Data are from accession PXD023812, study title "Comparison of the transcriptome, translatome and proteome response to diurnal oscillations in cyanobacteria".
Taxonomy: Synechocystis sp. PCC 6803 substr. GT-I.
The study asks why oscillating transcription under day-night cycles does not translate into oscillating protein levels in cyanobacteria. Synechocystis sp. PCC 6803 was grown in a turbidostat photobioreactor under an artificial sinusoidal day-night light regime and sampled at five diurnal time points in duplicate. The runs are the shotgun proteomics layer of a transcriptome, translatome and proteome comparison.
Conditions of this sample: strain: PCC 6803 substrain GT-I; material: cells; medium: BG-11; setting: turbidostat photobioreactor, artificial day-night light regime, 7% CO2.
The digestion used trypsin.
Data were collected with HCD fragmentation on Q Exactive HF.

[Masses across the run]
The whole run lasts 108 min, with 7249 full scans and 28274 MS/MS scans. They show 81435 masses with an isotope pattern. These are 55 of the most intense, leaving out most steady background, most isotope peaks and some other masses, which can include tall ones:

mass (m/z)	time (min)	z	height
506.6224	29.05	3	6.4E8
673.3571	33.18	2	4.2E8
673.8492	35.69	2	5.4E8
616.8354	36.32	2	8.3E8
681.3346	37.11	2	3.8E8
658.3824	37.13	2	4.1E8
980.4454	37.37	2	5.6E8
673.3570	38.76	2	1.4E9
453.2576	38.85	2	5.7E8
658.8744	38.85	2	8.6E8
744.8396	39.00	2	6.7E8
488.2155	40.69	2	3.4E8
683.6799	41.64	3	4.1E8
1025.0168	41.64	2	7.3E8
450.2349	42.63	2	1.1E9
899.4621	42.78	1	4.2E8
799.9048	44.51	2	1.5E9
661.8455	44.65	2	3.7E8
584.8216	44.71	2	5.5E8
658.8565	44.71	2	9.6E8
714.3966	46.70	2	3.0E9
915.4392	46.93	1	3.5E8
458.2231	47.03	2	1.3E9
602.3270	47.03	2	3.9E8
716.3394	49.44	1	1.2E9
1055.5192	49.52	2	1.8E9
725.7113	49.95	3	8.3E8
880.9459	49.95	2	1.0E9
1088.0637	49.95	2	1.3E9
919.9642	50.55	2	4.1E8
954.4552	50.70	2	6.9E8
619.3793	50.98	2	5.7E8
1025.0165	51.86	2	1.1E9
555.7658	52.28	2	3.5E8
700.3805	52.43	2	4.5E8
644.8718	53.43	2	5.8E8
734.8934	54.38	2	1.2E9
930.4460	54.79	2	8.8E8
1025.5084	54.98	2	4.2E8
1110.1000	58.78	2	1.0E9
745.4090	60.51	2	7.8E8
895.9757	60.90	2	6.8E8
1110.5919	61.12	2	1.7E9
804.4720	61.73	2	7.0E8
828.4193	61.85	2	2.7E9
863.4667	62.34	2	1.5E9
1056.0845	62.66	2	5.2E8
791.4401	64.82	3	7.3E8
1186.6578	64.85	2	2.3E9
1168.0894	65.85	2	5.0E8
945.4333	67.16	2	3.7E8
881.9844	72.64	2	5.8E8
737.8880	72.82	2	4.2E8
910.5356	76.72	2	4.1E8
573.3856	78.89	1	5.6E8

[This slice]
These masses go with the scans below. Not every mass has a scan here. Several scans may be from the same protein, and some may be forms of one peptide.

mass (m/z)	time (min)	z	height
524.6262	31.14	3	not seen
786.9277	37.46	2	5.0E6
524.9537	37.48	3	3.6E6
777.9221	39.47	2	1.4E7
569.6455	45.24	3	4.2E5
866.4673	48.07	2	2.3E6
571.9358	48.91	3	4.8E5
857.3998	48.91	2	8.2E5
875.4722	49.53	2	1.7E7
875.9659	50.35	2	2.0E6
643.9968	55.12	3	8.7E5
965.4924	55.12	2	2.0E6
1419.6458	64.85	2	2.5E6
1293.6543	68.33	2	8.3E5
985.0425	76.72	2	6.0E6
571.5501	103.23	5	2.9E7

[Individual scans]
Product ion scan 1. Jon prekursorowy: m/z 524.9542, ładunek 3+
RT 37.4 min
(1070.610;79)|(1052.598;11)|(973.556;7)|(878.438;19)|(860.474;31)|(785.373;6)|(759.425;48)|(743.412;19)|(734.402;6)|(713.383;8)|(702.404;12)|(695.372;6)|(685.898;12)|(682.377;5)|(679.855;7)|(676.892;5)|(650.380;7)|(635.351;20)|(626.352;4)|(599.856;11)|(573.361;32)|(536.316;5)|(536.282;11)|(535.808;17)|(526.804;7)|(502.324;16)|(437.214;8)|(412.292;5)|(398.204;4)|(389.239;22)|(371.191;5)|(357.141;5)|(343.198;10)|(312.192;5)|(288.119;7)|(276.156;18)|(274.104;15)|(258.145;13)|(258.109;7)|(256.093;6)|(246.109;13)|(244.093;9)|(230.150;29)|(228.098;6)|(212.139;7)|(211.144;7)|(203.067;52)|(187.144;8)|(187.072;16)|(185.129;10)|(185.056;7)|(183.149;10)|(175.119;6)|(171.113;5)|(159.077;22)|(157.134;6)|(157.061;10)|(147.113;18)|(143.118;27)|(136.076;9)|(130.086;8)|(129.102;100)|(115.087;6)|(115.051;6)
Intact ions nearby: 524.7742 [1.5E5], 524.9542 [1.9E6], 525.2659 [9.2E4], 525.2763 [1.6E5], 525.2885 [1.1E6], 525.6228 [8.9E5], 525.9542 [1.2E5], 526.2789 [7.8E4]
Top candidate: SN(deam)ATKPLTGEALLEK [99%]
What each peak is:
(1070.610;79) (y10)|(1052.598;11) (y10-H2O)|(973.556;7) (y9)|(878.438;19) (?)|(860.474;31) (y8)|(785.373;6) (?)|(759.425;48) (y7)|(743.412;19) (y14 2+)|(734.402;6) (y14-H2O 2+)|(713.383;8) (b7)|(702.404;12) (y6)|(695.372;6) (b7-H2O)|(685.898;12) (y13 2+)|(682.377;5) (?)|(679.855;7) (?)|(676.892;5) (y13-H2O 2+)|(650.380;7) (y12 2+)|(635.351;20) (?)|(626.352;4) (?)|(599.856;11) (y11 2+)|(573.361;32) (y5)|(536.316;5) (?)|(536.282;11) (?)|(535.808;17) (y10 2+)|(526.804;7) (y10-H2O 2+)|(502.324;16) (y4)|(437.214;8) (?)|(412.292;5) (?)|(398.204;4) (?)|(389.239;22) (y3)|(371.191;5) (int. GEAL)|(357.141;5) (b4-H2O)|(343.198;10) (?)|(312.192;5) (int. PLT)|(288.119;7) (int. N(deam)AT)|(276.156;18) (y2)|(274.104;15) (b3)|(258.145;13) (y2-H2O)|(258.109;7) (int. GEA)|(256.093;6) (b3-H2O)|(246.109;13) (a3)|(244.093;9) (?)|(230.150;29) (int. TK)|(228.098;6) (?)|(212.139;7) (int. TK-H2O)|(211.144;7) (int. PL)|(203.067;52) (b2)|(187.144;8) (?)|(187.072;16) (int. N(deam)A)|(185.129;10) (int. AL)|(185.056;7) (b2-H2O)|(183.149;10) (int. PL-CO)|(175.119;6) (?)|(171.113;5) (?)|(159.077;22) (int. TG)|(157.134;6) (int. AL-CO)|(157.061;10) (?)|(147.113;18) (y1)|(143.118;27) (?)|(136.076;9) (?)|(130.086;8) (y1-NH3)|(129.102;100) (y1-H2O)|(115.087;6) (?)|(115.051;6) (?)

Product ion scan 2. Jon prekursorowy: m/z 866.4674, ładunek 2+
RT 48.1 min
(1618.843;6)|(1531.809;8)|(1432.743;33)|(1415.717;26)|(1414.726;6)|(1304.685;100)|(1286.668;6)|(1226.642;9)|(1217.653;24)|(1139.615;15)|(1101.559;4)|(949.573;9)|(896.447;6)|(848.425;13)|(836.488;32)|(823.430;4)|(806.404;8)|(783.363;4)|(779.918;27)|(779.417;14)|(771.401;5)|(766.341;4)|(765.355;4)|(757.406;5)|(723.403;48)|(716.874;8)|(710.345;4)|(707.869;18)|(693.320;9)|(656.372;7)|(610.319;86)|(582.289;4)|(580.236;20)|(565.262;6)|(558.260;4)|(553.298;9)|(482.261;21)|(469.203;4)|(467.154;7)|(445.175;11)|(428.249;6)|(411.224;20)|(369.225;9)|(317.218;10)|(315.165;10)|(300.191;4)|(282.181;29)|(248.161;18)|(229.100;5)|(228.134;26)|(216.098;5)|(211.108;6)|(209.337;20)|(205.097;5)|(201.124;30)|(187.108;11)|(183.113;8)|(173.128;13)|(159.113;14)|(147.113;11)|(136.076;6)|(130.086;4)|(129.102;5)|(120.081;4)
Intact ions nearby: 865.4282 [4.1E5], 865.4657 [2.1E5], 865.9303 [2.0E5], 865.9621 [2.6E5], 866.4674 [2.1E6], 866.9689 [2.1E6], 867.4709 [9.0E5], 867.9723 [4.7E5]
Top candidate: ISVQSNGN(-nh3)LLIGAAYTK [40%]; or ISVQSN(-nh3)GNLLIGAAYTK [35%]; or another sequence or form [25%]
What each peak is (top candidate):
(1618.843;6) (y16)|(1531.809;8) (y15)|(1432.743;33) (y14)|(1415.717;26) (y14-NH3)|(1414.726;6) (y14-H2O)|(1304.685;100) (y13)|(1286.668;6) (y13-H2O)|(1226.642;9) (?)|(1217.653;24) (y12)|(1139.615;15) (?)|(1101.559;4) (?)|(949.573;9) (y9)|(896.447;6) (b9)|(848.425;13) (?)|(836.488;32) (y8)|(823.430;4) (?)|(806.404;8) (?)|(783.363;4) (b8)|(779.918;27) (?)|(779.417;14) (?)|(771.401;5) (?)|(766.341;4) (b8-NH3)|(765.355;4) (b8-H2O)|(757.406;5) (y15-H2O 2+)|(723.403;48) (y7)|(716.874;8) (y14 2+)|(710.345;4) (?)|(707.869;18) (y14-H2O 2+)|(693.320;9) (?)|(656.372;7) (?)|(610.319;86) (y6)|(582.289;4) (?)|(580.236;20) (?)|(565.262;6) (?)|(558.260;4) (?)|(553.298;9) (y5)|(482.261;21) (y4)|(469.203;4) (?)|(467.154;7) (?)|(445.175;11) (?)|(428.249;6) (b4)|(411.224;20) (y3)|(369.225;9) (?)|(317.218;10) (?)|(315.165;10) (int. SVQ)|(300.191;4) (b3)|(282.181;29) (b3-H2O)|(248.161;18) (y2)|(229.100;5) (?)|(228.134;26) (int. VQ)|(216.098;5) (int. QS)|(211.108;6) (int. N(-nh3)L)|(209.337;20) (?)|(205.097;5) (?)|(201.124;30) (b2)|(187.108;11) (int. SV)|(183.113;8) (b2-H2O)|(173.128;13) (a2)|(159.113;14) (int. SV-CO)|(147.113;11) (y1)|(136.076;6) (Imm-Y)|(130.086;4) (y1-NH3)|(129.102;5) (y1-H2O)|(120.081;4) (?)

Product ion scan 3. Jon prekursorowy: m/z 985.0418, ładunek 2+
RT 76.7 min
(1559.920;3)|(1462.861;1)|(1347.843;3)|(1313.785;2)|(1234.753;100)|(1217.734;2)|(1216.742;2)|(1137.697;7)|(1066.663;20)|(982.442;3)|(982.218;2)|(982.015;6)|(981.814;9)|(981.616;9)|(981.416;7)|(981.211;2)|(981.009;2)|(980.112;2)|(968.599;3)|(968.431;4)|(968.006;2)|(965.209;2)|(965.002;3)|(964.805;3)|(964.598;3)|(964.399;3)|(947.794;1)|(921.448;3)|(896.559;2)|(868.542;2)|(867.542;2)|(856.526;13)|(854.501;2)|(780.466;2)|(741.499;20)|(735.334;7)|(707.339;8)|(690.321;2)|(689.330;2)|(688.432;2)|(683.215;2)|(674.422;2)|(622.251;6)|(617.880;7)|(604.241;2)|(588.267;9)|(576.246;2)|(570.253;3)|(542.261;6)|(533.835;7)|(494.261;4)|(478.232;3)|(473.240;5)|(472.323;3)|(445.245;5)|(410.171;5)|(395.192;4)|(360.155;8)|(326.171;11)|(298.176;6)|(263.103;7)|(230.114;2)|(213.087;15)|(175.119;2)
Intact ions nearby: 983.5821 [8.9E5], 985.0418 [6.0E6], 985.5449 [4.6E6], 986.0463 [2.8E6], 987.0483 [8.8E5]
Top candidate: FDFPDIPAPIN(deam)GLVAILR [99%]
What each peak is:
(1559.920;3) (y15)|(1462.861;1) (y14)|(1347.843;3) (y13)|(1313.785;2) (?)|(1234.753;100) (y12)|(1217.734;2) (y12-NH3)|(1216.742;2) (?)|(1137.697;7) (y11)|(1066.663;20) (y10)|(982.442;3) (?)|(982.218;2) (?)|(982.015;6) (?)|(981.814;9) (?)|(981.616;9) (?)|(981.416;7) (?)|(981.211;2) (?)|(981.009;2) (?)|(980.112;2) (?)|(968.599;3) (?)|(968.431;4) (?)|(968.006;2) (?)|(965.209;2) (?)|(965.002;3) (?)|(964.805;3) (?)|(964.598;3) (?)|(964.399;3) (?)|(947.794;1) (?)|(921.448;3) (?)|(896.559;2) (?)|(868.542;2) (?)|(867.542;2) (?)|(856.526;13) (y8)|(854.501;2) (?)|(780.466;2) (y15 2+)|(741.499;20) (y7)|(735.334;7) (b6)|(707.339;8) (a6)|(690.321;2) (?)|(689.330;2) (?)|(688.432;2) (?)|(683.215;2) (?)|(674.422;2) (y13 2+)|(622.251;6) (b5)|(617.880;7) (y12 2+)|(604.241;2) (b5-H2O)|(588.267;9) (?)|(576.246;2) (?)|(570.253;3) (?)|(542.261;6) (?)|(533.835;7) (y10 2+)|(494.261;4) (int. PDIPA)|(478.232;3) (?)|(473.240;5) (int. FPDI)|(472.323;3) (y4)|(445.245;5) (?)|(410.171;5) (b3)|(395.192;4) (?)|(360.155;8) (int. DFP)|(326.171;11) (int. PDI)|(298.176;6) (?)|(263.103;7) (b2)|(230.114;2) (?)|(213.087;15) (int. PD)|(175.119;2) (y1)

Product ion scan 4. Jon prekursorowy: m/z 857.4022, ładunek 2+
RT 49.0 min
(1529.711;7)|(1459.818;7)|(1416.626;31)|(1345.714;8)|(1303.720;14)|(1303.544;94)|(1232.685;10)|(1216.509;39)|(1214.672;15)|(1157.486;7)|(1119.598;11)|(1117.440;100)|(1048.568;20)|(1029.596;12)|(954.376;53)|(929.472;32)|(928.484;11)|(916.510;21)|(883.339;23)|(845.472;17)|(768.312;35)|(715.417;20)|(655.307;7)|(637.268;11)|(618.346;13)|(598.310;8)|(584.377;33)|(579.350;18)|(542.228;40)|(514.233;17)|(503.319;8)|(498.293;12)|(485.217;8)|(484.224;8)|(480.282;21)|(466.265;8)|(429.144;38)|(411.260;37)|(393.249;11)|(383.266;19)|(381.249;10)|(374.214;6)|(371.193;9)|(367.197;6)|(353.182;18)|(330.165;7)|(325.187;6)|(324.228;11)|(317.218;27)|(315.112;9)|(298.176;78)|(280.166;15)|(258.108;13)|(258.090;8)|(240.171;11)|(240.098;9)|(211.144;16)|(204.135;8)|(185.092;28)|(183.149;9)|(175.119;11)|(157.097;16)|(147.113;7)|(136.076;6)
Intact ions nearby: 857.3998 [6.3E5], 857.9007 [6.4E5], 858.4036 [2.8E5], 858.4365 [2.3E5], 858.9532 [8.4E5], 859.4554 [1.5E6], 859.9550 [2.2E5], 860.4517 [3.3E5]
Top candidate: SPLLSVYADMSNTC(cam)R [99%]
What each peak is:
(1529.711;7) (y13)|(1459.818;7) (?)|(1416.626;31) (y12)|(1345.714;8) (?)|(1303.720;14) (?)|(1303.544;94) (y11)|(1232.685;10) (?)|(1216.509;39) (y10)|(1214.672;15) (?)|(1157.486;7) (?)|(1119.598;11) (?)|(1117.440;100) (y9)|(1048.568;20) (?)|(1029.596;12) (?)|(954.376;53) (y8)|(929.472;32) (?)|(928.484;11) (b9-H2O)|(916.510;21) (?)|(883.339;23) (y7)|(845.472;17) (?)|(768.312;35) (y6)|(715.417;20) (?)|(655.307;7) (?)|(637.268;11) (y5)|(618.346;13) (?)|(598.310;8) (?)|(584.377;33) (?)|(579.350;18) (b6-H2O)|(542.228;40) (?)|(514.233;17) (?)|(503.319;8) (?)|(498.293;12) (b5)|(485.217;8) (?)|(484.224;8) (?)|(480.282;21) (b5-H2O)|(466.265;8) (?)|(429.144;38) (?)|(411.260;37) (b4)|(393.249;11) (b4-H2O)|(383.266;19) (a4)|(381.249;10) (?)|(374.214;6) (?)|(371.193;9) (?)|(367.197;6) (?)|(353.182;18) (?)|(330.165;7) (?)|(325.187;6) (?)|(324.228;11) (int. PLL)|(317.218;27) (?)|(315.112;9) (?)|(298.176;78) (b3)|(280.166;15) (b3-H2O)|(258.108;13) (?)|(258.090;8) (?)|(240.171;11) (?)|(240.098;9) (?)|(211.144;16) (int. PL)|(204.135;8) (?)|(185.092;28) (b2)|(183.149;9) (int. PL-CO)|(175.119;11) (y1)|(157.097;16) (a2)|(147.113;7) (?)|(136.076;6) (Imm-Y)

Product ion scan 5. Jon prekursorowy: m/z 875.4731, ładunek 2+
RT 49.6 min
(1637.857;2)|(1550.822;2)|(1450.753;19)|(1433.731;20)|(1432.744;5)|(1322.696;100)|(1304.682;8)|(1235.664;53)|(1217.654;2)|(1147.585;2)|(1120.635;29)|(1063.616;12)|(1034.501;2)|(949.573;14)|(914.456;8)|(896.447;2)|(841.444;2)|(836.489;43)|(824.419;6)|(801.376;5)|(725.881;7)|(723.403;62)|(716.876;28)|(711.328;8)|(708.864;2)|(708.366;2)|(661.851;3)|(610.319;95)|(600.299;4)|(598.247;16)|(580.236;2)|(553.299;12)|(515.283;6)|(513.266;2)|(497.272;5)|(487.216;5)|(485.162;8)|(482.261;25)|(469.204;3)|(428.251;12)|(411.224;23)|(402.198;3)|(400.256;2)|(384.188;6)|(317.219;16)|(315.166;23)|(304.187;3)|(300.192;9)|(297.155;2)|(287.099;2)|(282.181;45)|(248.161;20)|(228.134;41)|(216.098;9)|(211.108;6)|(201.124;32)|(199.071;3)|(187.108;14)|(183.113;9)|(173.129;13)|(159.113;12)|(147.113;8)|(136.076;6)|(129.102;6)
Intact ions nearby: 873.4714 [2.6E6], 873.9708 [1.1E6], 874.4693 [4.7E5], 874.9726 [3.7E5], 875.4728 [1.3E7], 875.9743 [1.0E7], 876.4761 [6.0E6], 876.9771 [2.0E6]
Top candidate: ISVQSN(deam)GNLLIGAAYTK [99%]
What each peak is:
(1637.857;2) (?)|(1550.822;2) (?)|(1450.753;19) (y14)|(1433.731;20) (y14-NH3)|(1432.744;5) (y14-H2O)|(1322.696;100) (y13)|(1304.682;8) (y13-H2O)|(1235.664;53) (y12)|(1217.654;2) (y12-H2O)|(1147.585;2) (?)|(1120.635;29) (y11)|(1063.616;12) (y10)|(1034.501;2) (?)|(949.573;14) (y9)|(914.456;8) (b9)|(896.447;2) (b9-H2O)|(841.444;2) (?)|(836.489;43) (y8)|(824.419;6) (?)|(801.376;5) (b8)|(725.881;7) (y14 2+)|(723.403;62) (y7)|(716.876;28) (y14-H2O 2+)|(711.328;8) (?)|(708.864;2) (?)|(708.366;2) (?)|(661.851;3) (y13 2+)|(610.319;95) (y6)|(600.299;4) (?)|(598.247;16) (?)|(580.236;2) (?)|(553.299;12) (y5)|(515.283;6) (b5)|(513.266;2) (?)|(497.272;5) (b5-H2O)|(487.216;5) (?)|(485.162;8) (?)|(482.261;25) (y4)|(469.204;3) (?)|(428.251;12) (b4)|(411.224;23) (y3)|(402.198;3) (int. SVQS)|(400.256;2) (a4)|(384.188;6) (?)|(317.219;16) (?)|(315.166;23) (int. SVQ)|(304.187;3) (?)|(300.192;9) (b3)|(297.155;2) (int. SVQ-H2O)|(287.099;2) (int. N(deam)GN)|(282.181;45) (b3-H2O)|(248.161;20) (y2)|(228.134;41) (int. VQ)|(216.098;9) (int. QS)|(211.108;6) (?)|(201.124;32) (b2)|(199.071;3) (?)|(187.108;14) (int. SV)|(183.113;9) (b2-H2O)|(173.129;13) (a2)|(159.113;12) (int. SV-CO)|(147.113;8) (y1)|(136.076;6) (Imm-Y)|(129.102;6) (y1-H2O)

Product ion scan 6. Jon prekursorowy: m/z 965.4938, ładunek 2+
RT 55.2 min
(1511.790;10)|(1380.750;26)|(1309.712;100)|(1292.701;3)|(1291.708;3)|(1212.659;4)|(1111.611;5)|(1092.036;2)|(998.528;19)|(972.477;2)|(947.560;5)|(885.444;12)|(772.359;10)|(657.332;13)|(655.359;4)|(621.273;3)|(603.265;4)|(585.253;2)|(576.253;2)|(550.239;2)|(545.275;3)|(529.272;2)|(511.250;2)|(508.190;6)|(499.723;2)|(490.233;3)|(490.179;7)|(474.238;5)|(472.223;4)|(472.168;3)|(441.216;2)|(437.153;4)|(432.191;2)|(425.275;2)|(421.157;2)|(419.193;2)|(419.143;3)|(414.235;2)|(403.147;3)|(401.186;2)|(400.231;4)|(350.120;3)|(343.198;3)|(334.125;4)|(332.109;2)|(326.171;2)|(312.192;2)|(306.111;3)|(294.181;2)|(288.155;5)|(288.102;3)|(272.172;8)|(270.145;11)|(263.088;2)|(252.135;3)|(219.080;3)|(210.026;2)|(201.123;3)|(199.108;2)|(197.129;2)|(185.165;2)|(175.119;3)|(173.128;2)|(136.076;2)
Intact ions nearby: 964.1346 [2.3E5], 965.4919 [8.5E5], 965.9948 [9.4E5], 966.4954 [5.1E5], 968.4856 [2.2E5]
Top candidate: LSSMMAPTILLDQEQPR [99%]
What each peak is:
(1511.790;10) (y13)|(1380.750;26) (y12)|(1309.712;100) (y11)|(1292.701;3) (y11-H2O iso1)|(1291.708;3) (y11-H2O)|(1212.659;4) (y10)|(1111.611;5) (y9)|(1092.036;2) (?)|(998.528;19) (y8)|(972.477;2) (?)|(947.560;5) (?)|(885.444;12) (y7)|(772.359;10) (y6)|(657.332;13) (y5)|(655.359;4) (y11 2+)|(621.273;3) (b6)|(603.265;4) (b6-H2O)|(585.253;2) (?)|(576.253;2) (?)|(550.239;2) (b5)|(545.275;3) (?)|(529.272;2) (y4)|(511.250;2) (?)|(508.190;6) (?)|(499.723;2) (?)|(490.233;3) (?)|(490.179;7) (?)|(474.238;5) (?)|(472.223;4) (?)|(472.168;3) (?)|(441.216;2) (?)|(437.153;4) (int. SSMM)|(432.191;2) (?)|(425.275;2) (int. PTIL)|(421.157;2) (int. SMMA)|(419.193;2) (b4)|(419.143;3) (?)|(414.235;2) (?)|(403.147;3) (?)|(401.186;2) (b4-H2O)|(400.231;4) (y3)|(350.120;3) (int. SMM)|(343.198;3) (?)|(334.125;4) (int. MMA)|(332.109;2) (int. SMM-H2O)|(326.171;2) (?)|(312.192;2) (int. PTI)|(306.111;3) (int. SSM)|(294.181;2) (int. PTI-H2O)|(288.155;5) (b3)|(288.102;3) (int. SSM-H2O)|(272.172;8) (y2)|(270.145;11) (b3-H2O)|(263.088;2) (int. MM)|(252.135;3) (?)|(219.080;3) (int. SM)|(210.026;2) (?)|(201.123;3) (b2)|(199.108;2) (int. PT)|(197.129;2) (?)|(185.165;2) (?)|(175.119;3) (y1)|(173.128;2) (a2)|(136.076;2) (?)

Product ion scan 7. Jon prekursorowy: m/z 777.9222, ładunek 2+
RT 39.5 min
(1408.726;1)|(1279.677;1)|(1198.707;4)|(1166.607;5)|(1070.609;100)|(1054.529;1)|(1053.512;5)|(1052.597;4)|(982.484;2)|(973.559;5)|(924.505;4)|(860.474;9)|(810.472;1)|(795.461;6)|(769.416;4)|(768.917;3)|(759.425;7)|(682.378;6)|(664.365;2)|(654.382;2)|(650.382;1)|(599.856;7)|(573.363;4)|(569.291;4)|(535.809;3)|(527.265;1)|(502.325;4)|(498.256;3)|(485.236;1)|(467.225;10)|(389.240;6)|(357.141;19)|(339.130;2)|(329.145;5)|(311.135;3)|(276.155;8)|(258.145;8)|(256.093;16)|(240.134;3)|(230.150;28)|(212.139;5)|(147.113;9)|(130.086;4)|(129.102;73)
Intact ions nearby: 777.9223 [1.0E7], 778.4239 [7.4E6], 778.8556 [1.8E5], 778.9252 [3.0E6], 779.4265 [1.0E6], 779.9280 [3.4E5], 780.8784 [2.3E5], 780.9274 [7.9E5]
Relative to scan 1, the neutral mass is about 18.01 Da lighter. Recurring here: scan 1's y5, y7, y8, y9, y10, y10 2+, y11 2+ and y12 2+. Moved by the same mass: scan 1's b3 to 256.093.
Top candidate: SN(-nh3)ATKPLTGEALLEK [70%]; or another sequence or form [30%]
What each peak is:
(1408.726;1) (b14)|(1279.677;1) (?)|(1198.707;4) (y11)|(1166.607;5) (b12)|(1070.609;100) (y10)|(1054.529;1) (?)|(1053.512;5) (b11)|(1052.597;4) (y10-H2O)|(982.484;2) (b10)|(973.559;5) (y9)|(924.505;4) (?)|(860.474;9) (y8)|(810.472;1) (?)|(795.461;6) (?)|(769.416;4) (prec-NH3 2+)|(768.917;3) (prec-H2O 2+)|(759.425;7) (y7)|(682.378;6) (?)|(664.365;2) (?)|(654.382;2) (?)|(650.382;1) (y12 2+)|(599.856;7) (y11 2+)|(573.363;4) (y5)|(569.291;4) (int. PLTGEA)|(535.809;3) (y10 2+)|(527.265;1) (b11 2+)|(502.325;4) (y4)|(498.256;3) (int. PLTGE)|(485.236;1) (b5)|(467.225;10) (b5-H2O)|(389.240;6) (y3)|(357.141;19) (b4)|(339.130;2) (b4-H2O)|(329.145;5) (a4)|(311.135;3) (?)|(276.155;8) (y2)|(258.145;8) (y2-H2O)|(256.093;16) (b3)|(240.134;3) (?)|(230.150;28) (int. TK)|(212.139;5) (int. TK-H2O)|(147.113;9) (y1)|(130.086;4) (y1-NH3)|(129.102;73) (y1-H2O)

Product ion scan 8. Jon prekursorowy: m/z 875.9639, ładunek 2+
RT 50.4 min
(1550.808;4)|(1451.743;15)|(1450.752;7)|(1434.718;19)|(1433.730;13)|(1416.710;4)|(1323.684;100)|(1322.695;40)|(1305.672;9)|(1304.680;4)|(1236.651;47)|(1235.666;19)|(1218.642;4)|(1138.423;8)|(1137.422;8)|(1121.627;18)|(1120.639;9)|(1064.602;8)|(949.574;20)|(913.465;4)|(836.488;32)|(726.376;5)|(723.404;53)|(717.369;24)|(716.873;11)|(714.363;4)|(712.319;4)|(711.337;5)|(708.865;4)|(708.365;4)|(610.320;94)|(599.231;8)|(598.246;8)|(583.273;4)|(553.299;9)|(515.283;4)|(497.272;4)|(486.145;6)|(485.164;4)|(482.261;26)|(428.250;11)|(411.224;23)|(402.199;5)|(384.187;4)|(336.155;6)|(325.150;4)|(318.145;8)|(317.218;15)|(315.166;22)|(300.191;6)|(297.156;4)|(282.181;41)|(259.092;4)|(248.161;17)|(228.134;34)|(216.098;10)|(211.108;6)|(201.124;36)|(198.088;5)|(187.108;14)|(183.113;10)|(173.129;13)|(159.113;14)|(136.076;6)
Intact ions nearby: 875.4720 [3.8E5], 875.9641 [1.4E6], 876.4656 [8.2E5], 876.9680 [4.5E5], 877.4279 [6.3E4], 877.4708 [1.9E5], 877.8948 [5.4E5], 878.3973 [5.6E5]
Against scan 5, the neutral mass is about 0.98 Da heavier. Recurring here: that scan's y2, y3, y4, y5, y6, y7, y8 and y9. Moved by the same mass: that scan's y10 to 1064.602, y11 to 1121.627, y12 to 1236.651, y13 to 1323.684, y14 to 1451.743.
Top candidate: ISVQSN(deam)GN(deam)LLIGAAYTK [99%]
What each peak is:
(1550.808;4) (y15)|(1451.743;15) (y14)|(1450.752;7) (?)|(1434.718;19) (y14-NH3)|(1433.730;13) (y14-H2O)|(1416.710;4) (?)|(1323.684;100) (y13)|(1322.695;40) (b14-H2O)|(1305.672;9) (y13-H2O)|(1304.680;4) (?)|(1236.651;47) (y12)|(1235.666;19) (?)|(1218.642;4) (y12-H2O)|(1138.423;8) (?)|(1137.422;8) (?)|(1121.627;18) (y11)|(1120.639;9) (?)|(1064.602;8) (y10)|(949.574;20) (y9)|(913.465;4) (?)|(836.488;32) (y8)|(726.376;5) (y14 2+)|(723.404;53) (y7)|(717.369;24) (y14-H2O 2+)|(716.873;11) (?)|(714.363;4) (?)|(712.319;4) (?)|(711.337;5) (?)|(708.865;4) (?)|(708.365;4) (?)|(610.320;94) (y6)|(599.231;8) (?)|(598.246;8) (?)|(583.273;4) (?)|(553.299;9) (y5)|(515.283;4) (b5)|(497.272;4) (b5-H2O)|(486.145;6) (?)|(485.164;4) (?)|(482.261;26) (y4)|(428.250;11) (b4)|(411.224;23) (y3)|(402.199;5) (int. SVQS)|(384.187;4) (?)|(336.155;6) (int. AYT)|(325.150;4) (?)|(318.145;8) (int. AYT-H2O)|(317.218;15) (?)|(315.166;22) (int. SVQ)|(300.191;6) (b3)|(297.156;4) (int. SVQ-H2O)|(282.181;41) (b3-H2O)|(259.092;4) (?)|(248.161;17) (y2)|(228.134;34) (int. VQ)|(216.098;10) (int. QS)|(211.108;6) (?)|(201.124;36) (b2)|(198.088;5) (int. QS-H2O)|(187.108;14) (int. SV)|(183.113;10) (b2-H2O)|(173.129;13) (a2)|(159.113;14) (int. SV-CO)|(136.076;6) (Imm-Y)

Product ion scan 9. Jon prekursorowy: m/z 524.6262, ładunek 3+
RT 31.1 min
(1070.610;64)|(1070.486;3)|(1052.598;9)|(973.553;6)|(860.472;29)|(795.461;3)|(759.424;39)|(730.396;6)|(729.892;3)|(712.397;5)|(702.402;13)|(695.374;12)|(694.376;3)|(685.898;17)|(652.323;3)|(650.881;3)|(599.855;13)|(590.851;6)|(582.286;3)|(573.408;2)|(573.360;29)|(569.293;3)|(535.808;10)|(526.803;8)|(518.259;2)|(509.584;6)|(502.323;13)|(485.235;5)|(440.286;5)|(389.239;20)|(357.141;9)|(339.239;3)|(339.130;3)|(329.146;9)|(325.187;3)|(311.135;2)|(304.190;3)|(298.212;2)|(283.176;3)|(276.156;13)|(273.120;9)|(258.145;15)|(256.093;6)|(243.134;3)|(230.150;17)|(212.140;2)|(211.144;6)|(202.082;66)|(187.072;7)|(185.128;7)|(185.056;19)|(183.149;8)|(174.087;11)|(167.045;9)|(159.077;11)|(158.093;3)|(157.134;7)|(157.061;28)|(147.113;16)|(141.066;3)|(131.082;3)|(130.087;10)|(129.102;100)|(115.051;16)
Compared with scan 1, this peptide measures about 0.98 Da lighter. Recurring here: scan 1's y6, y7, y8, y9, y10, y10 2+, y11 2+ and y13 2+. Shifted by that mass: scan 1's b2 to 202.082, b3 to 273.120, b7 to 712.397.
Top candidate: SNATKPLTGEALLEK [99%]
What each peak is:
(1070.610;64) (y10)|(1070.486;3) (?)|(1052.598;9) (y10-H2O)|(973.553;6) (y9)|(860.472;29) (y8)|(795.461;3) (?)|(759.424;39) (y7)|(730.396;6) (?)|(729.892;3) (?)|(712.397;5) (b7)|(702.402;13) (y6)|(695.374;12) (b7-NH3)|(694.376;3) (?)|(685.898;17) (y13 2+)|(652.323;3) (?)|(650.881;3) (?)|(599.855;13) (y11 2+)|(590.851;6) (y11-H2O 2+)|(582.286;3) (b6-NH3)|(573.408;2) (?)|(573.360;29) (y5)|(569.293;3) (int. PLTGEA)|(535.808;10) (y10 2+)|(526.803;8) (y10-H2O 2+)|(518.259;2) (?)|(509.584;6) (?)|(502.323;13) (y4)|(485.235;5) (b5-NH3)|(440.286;5) (int. TKPL)|(389.239;20) (y3)|(357.141;9) (b4-NH3)|(339.239;3) (int. KPL)|(339.130;3) (?)|(329.146;9) (?)|(325.187;3) (?)|(311.135;2) (?)|(304.190;3) (?)|(298.212;2) (int. ALL)|(283.176;3) (?)|(276.156;13) (y2)|(273.120;9) (b3)|(258.145;15) (y2-H2O)|(256.093;6) (b3-NH3)|(243.134;3) (int. LE)|(230.150;17) (int. TK)|(212.140;2) (int. TK-H2O)|(211.144;6) (int. PL)|(202.082;66) (b2)|(187.072;7) (int. GE)|(185.128;7) (int. AL)|(185.056;19) (b2-NH3)|(183.149;8) (int. PL-CO)|(174.087;11) (a2)|(167.045;9) (?)|(159.077;11) (int. TG)|(158.093;3) (?)|(157.134;7) (int. AL-CO)|(157.061;28) (?)|(147.113;16) (y1)|(141.066;3) (int. TG-H2O)|(131.082;3) (int. TG-CO)|(130.087;10) (y1-NH3)|(129.102;100) (y1-H2O)|(115.051;16) (?)

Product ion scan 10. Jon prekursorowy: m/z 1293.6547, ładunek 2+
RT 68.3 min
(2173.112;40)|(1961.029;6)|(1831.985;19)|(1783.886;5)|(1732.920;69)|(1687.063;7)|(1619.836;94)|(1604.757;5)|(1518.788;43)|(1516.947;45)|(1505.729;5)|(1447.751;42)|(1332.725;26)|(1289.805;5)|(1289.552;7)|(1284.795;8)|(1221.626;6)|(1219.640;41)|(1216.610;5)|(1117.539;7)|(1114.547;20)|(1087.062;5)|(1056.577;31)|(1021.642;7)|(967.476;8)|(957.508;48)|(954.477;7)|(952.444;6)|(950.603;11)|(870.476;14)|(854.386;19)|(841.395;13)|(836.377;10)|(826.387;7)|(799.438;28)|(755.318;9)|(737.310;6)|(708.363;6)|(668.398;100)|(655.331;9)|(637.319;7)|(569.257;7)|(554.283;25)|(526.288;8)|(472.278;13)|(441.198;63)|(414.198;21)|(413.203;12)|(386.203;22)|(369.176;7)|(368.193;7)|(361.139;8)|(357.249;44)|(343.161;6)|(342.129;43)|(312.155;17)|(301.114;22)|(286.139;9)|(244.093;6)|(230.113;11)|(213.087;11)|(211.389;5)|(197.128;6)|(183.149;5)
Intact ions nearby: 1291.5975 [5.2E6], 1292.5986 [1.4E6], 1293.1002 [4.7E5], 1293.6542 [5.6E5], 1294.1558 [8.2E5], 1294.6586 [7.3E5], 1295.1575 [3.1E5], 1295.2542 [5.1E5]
Top candidate: GLDGAPDEVITADLYVSAMPVDPLK [99%]
What each peak is:
(2173.112;40) (y20)|(1961.029;6) (y18)|(1831.985;19) (y17)|(1783.886;5) (?)|(1732.920;69) (y16)|(1687.063;7) (?)|(1619.836;94) (y15)|(1604.757;5) (?)|(1518.788;43) (y14)|(1516.947;45) (?)|(1505.729;5) (?)|(1447.751;42) (y13)|(1332.725;26) (y12)|(1289.805;5) (?)|(1289.552;7) (?)|(1284.795;8) (?)|(1221.626;6) (?)|(1219.640;41) (y11)|(1216.610;5) (?)|(1117.539;7) (?)|(1114.547;20) (?)|(1087.062;5) (y20 2+)|(1056.577;31) (y10)|(1021.642;7) (?)|(967.476;8) (b10)|(957.508;48) (y9)|(954.477;7) (?)|(952.444;6) (?)|(950.603;11) (?)|(870.476;14) (y8)|(854.386;19) (b9)|(841.395;13) (?)|(836.377;10) (b9-H2O)|(826.387;7) (?)|(799.438;28) (y7)|(755.318;9) (b8)|(737.310;6) (b8-H2O)|(708.363;6) (?)|(668.398;100) (y6)|(655.331;9) (int. PDEVIT)|(637.319;7) (?)|(569.257;7) (?)|(554.283;25) (int. PDEVI)|(526.288;8) (?)|(472.278;13) (y4)|(441.198;63) (int. PDEV)|(414.198;21) (b5)|(413.203;12) (?)|(386.203;22) (a5)|(369.176;7) (?)|(368.193;7) (?)|(361.139;8) (?)|(357.249;44) (y3)|(343.161;6) (b4)|(342.129;43) (int. PDE)|(312.155;17) (int. PVD)|(301.114;22) (?)|(286.139;9) (b3)|(244.093;6) (int. DGA)|(230.113;11) (?)|(213.087;11) (int. PD)|(211.389;5) (?)|(197.128;6) (int. PV)|(183.149;5) (?)

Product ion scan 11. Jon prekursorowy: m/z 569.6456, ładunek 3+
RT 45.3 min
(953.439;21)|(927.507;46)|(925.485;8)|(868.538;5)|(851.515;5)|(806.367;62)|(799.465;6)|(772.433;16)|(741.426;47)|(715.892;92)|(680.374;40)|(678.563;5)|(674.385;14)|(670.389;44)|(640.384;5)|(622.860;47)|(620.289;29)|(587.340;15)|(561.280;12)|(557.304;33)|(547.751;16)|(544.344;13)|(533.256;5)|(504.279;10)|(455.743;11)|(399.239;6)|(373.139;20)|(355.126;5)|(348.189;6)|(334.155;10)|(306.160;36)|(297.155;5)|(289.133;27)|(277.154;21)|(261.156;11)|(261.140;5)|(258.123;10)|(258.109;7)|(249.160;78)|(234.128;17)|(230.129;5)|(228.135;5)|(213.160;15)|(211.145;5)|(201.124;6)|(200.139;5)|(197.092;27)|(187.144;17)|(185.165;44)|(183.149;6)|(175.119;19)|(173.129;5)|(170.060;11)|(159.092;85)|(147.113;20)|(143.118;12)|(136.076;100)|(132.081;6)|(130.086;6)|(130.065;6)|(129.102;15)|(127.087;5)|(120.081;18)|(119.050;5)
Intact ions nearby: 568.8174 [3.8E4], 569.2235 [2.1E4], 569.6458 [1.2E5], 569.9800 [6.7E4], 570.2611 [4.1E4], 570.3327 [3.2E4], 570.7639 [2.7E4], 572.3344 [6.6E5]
Top candidate: YLADAGFTPVVLERR [99%]
What each peak is:
(953.439;21) (?)|(927.507;46) (?)|(925.485;8) (?)|(868.538;5) (y7)|(851.515;5) (y7-NH3)|(806.367;62) (?)|(799.465;6) (?)|(772.433;16) (y14 2+)|(741.426;47) (?)|(715.892;92) (y13 2+)|(680.374;40) (y12 2+)|(678.563;5) (?)|(674.385;14) (?)|(670.389;44) (?)|(640.384;5) (?)|(622.860;47) (y11 2+)|(620.289;29) (?)|(587.340;15) (y10 2+)|(561.280;12) (?)|(557.304;33) (?)|(547.751;16) (?)|(544.344;13) (?)|(533.256;5) (?)|(504.279;10) (?)|(455.743;11) (?)|(399.239;6) (?)|(373.139;20) (?)|(355.126;5) (?)|(348.189;6) (b3)|(334.155;10) (?)|(306.160;36) (?)|(297.155;5) (?)|(289.133;27) (?)|(277.154;21) (b2)|(261.156;11) (?)|(261.140;5) (?)|(258.123;10) (?)|(258.109;7) (int. ADA)|(249.160;78) (a2)|(234.128;17) (?)|(230.129;5) (?)|(228.135;5) (?)|(213.160;15) (?)|(211.145;5) (?)|(201.124;6) (?)|(200.139;5) (?)|(197.092;27) (?)|(187.144;17) (?)|(185.165;44) (?)|(183.149;6) (?)|(175.119;19) (y1)|(173.129;5) (?)|(170.060;11) (?)|(159.092;85) (?)|(147.113;20) (?)|(143.118;12) (?)|(136.076;100) (Imm-Y)|(132.081;6) (?)|(130.086;6) (?)|(130.065;6) (?)|(129.102;15) (?)|(127.087;5) (?)|(120.081;18) (Imm-F)|(119.050;5) (?)
Likely co-fragmented peptide: WFWSEQEK, 2+, precursor 570.26. Ions: y1 (147.113); b2 (334.155); y4 (533.256); y5 (620.289); y6 (806.367); y7 (953.439)

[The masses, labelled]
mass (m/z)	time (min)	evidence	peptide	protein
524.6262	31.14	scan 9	SNATKPLTGEALLEK	Sll0822 protein (Q55432)
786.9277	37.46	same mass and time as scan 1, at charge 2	SN(deam)ATKPLTGEALLEK	Sll0822 protein (Q55432)
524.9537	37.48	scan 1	SN(deam)ATKPLTGEALLEK	Sll0822 protein (Q55432)
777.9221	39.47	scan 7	SN(-nh3)ATKPLTGEALLEK (uncertain)	Sll0822 protein (Q55432), if the peptide is right
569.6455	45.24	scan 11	YLADAGFTPVVLERR	pds
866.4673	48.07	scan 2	ISVQSNGN(-nh3)LLIGAAYTK (only a guess)	Sll0822 protein (Q55432), if the peptide is right
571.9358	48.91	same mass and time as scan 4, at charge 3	SPLLSVYADMSNTC(cam)R	pds
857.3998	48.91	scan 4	SPLLSVYADMSNTC(cam)R	pds
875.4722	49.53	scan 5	ISVQSN(deam)GNLLIGAAYTK	Sll0822 protein (Q55432)
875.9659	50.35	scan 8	ISVQSN(deam)GN(deam)LLIGAAYTK	Sll0822 protein (Q55432)
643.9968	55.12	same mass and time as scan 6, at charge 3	LSSMMAPTILLDQEQPR	ggt
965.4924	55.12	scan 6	LSSMMAPTILLDQEQPR	ggt
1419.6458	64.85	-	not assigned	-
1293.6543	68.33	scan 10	GLDGAPDEVITADLYVSAMPVDPLK	pds
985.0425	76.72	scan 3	FDFPDIPAPIN(deam)GLVAILR	pds
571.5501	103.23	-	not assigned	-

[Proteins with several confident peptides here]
- Scans 1, 5, 8 and 9: 2 peptides of Sll0822 protein (sll0822, Q55432). These scans cover residues 4-18 and 82-98 of its 129 residues. Scans 2 and 7 may belong here too.
- Scans 3, 4, 10 and 11: 4 peptides of Phytoene dehydrogenase (pds, P29273). These scans cover residues 18-32, 98-115, 255-279 and 325-339 of its 472 residues.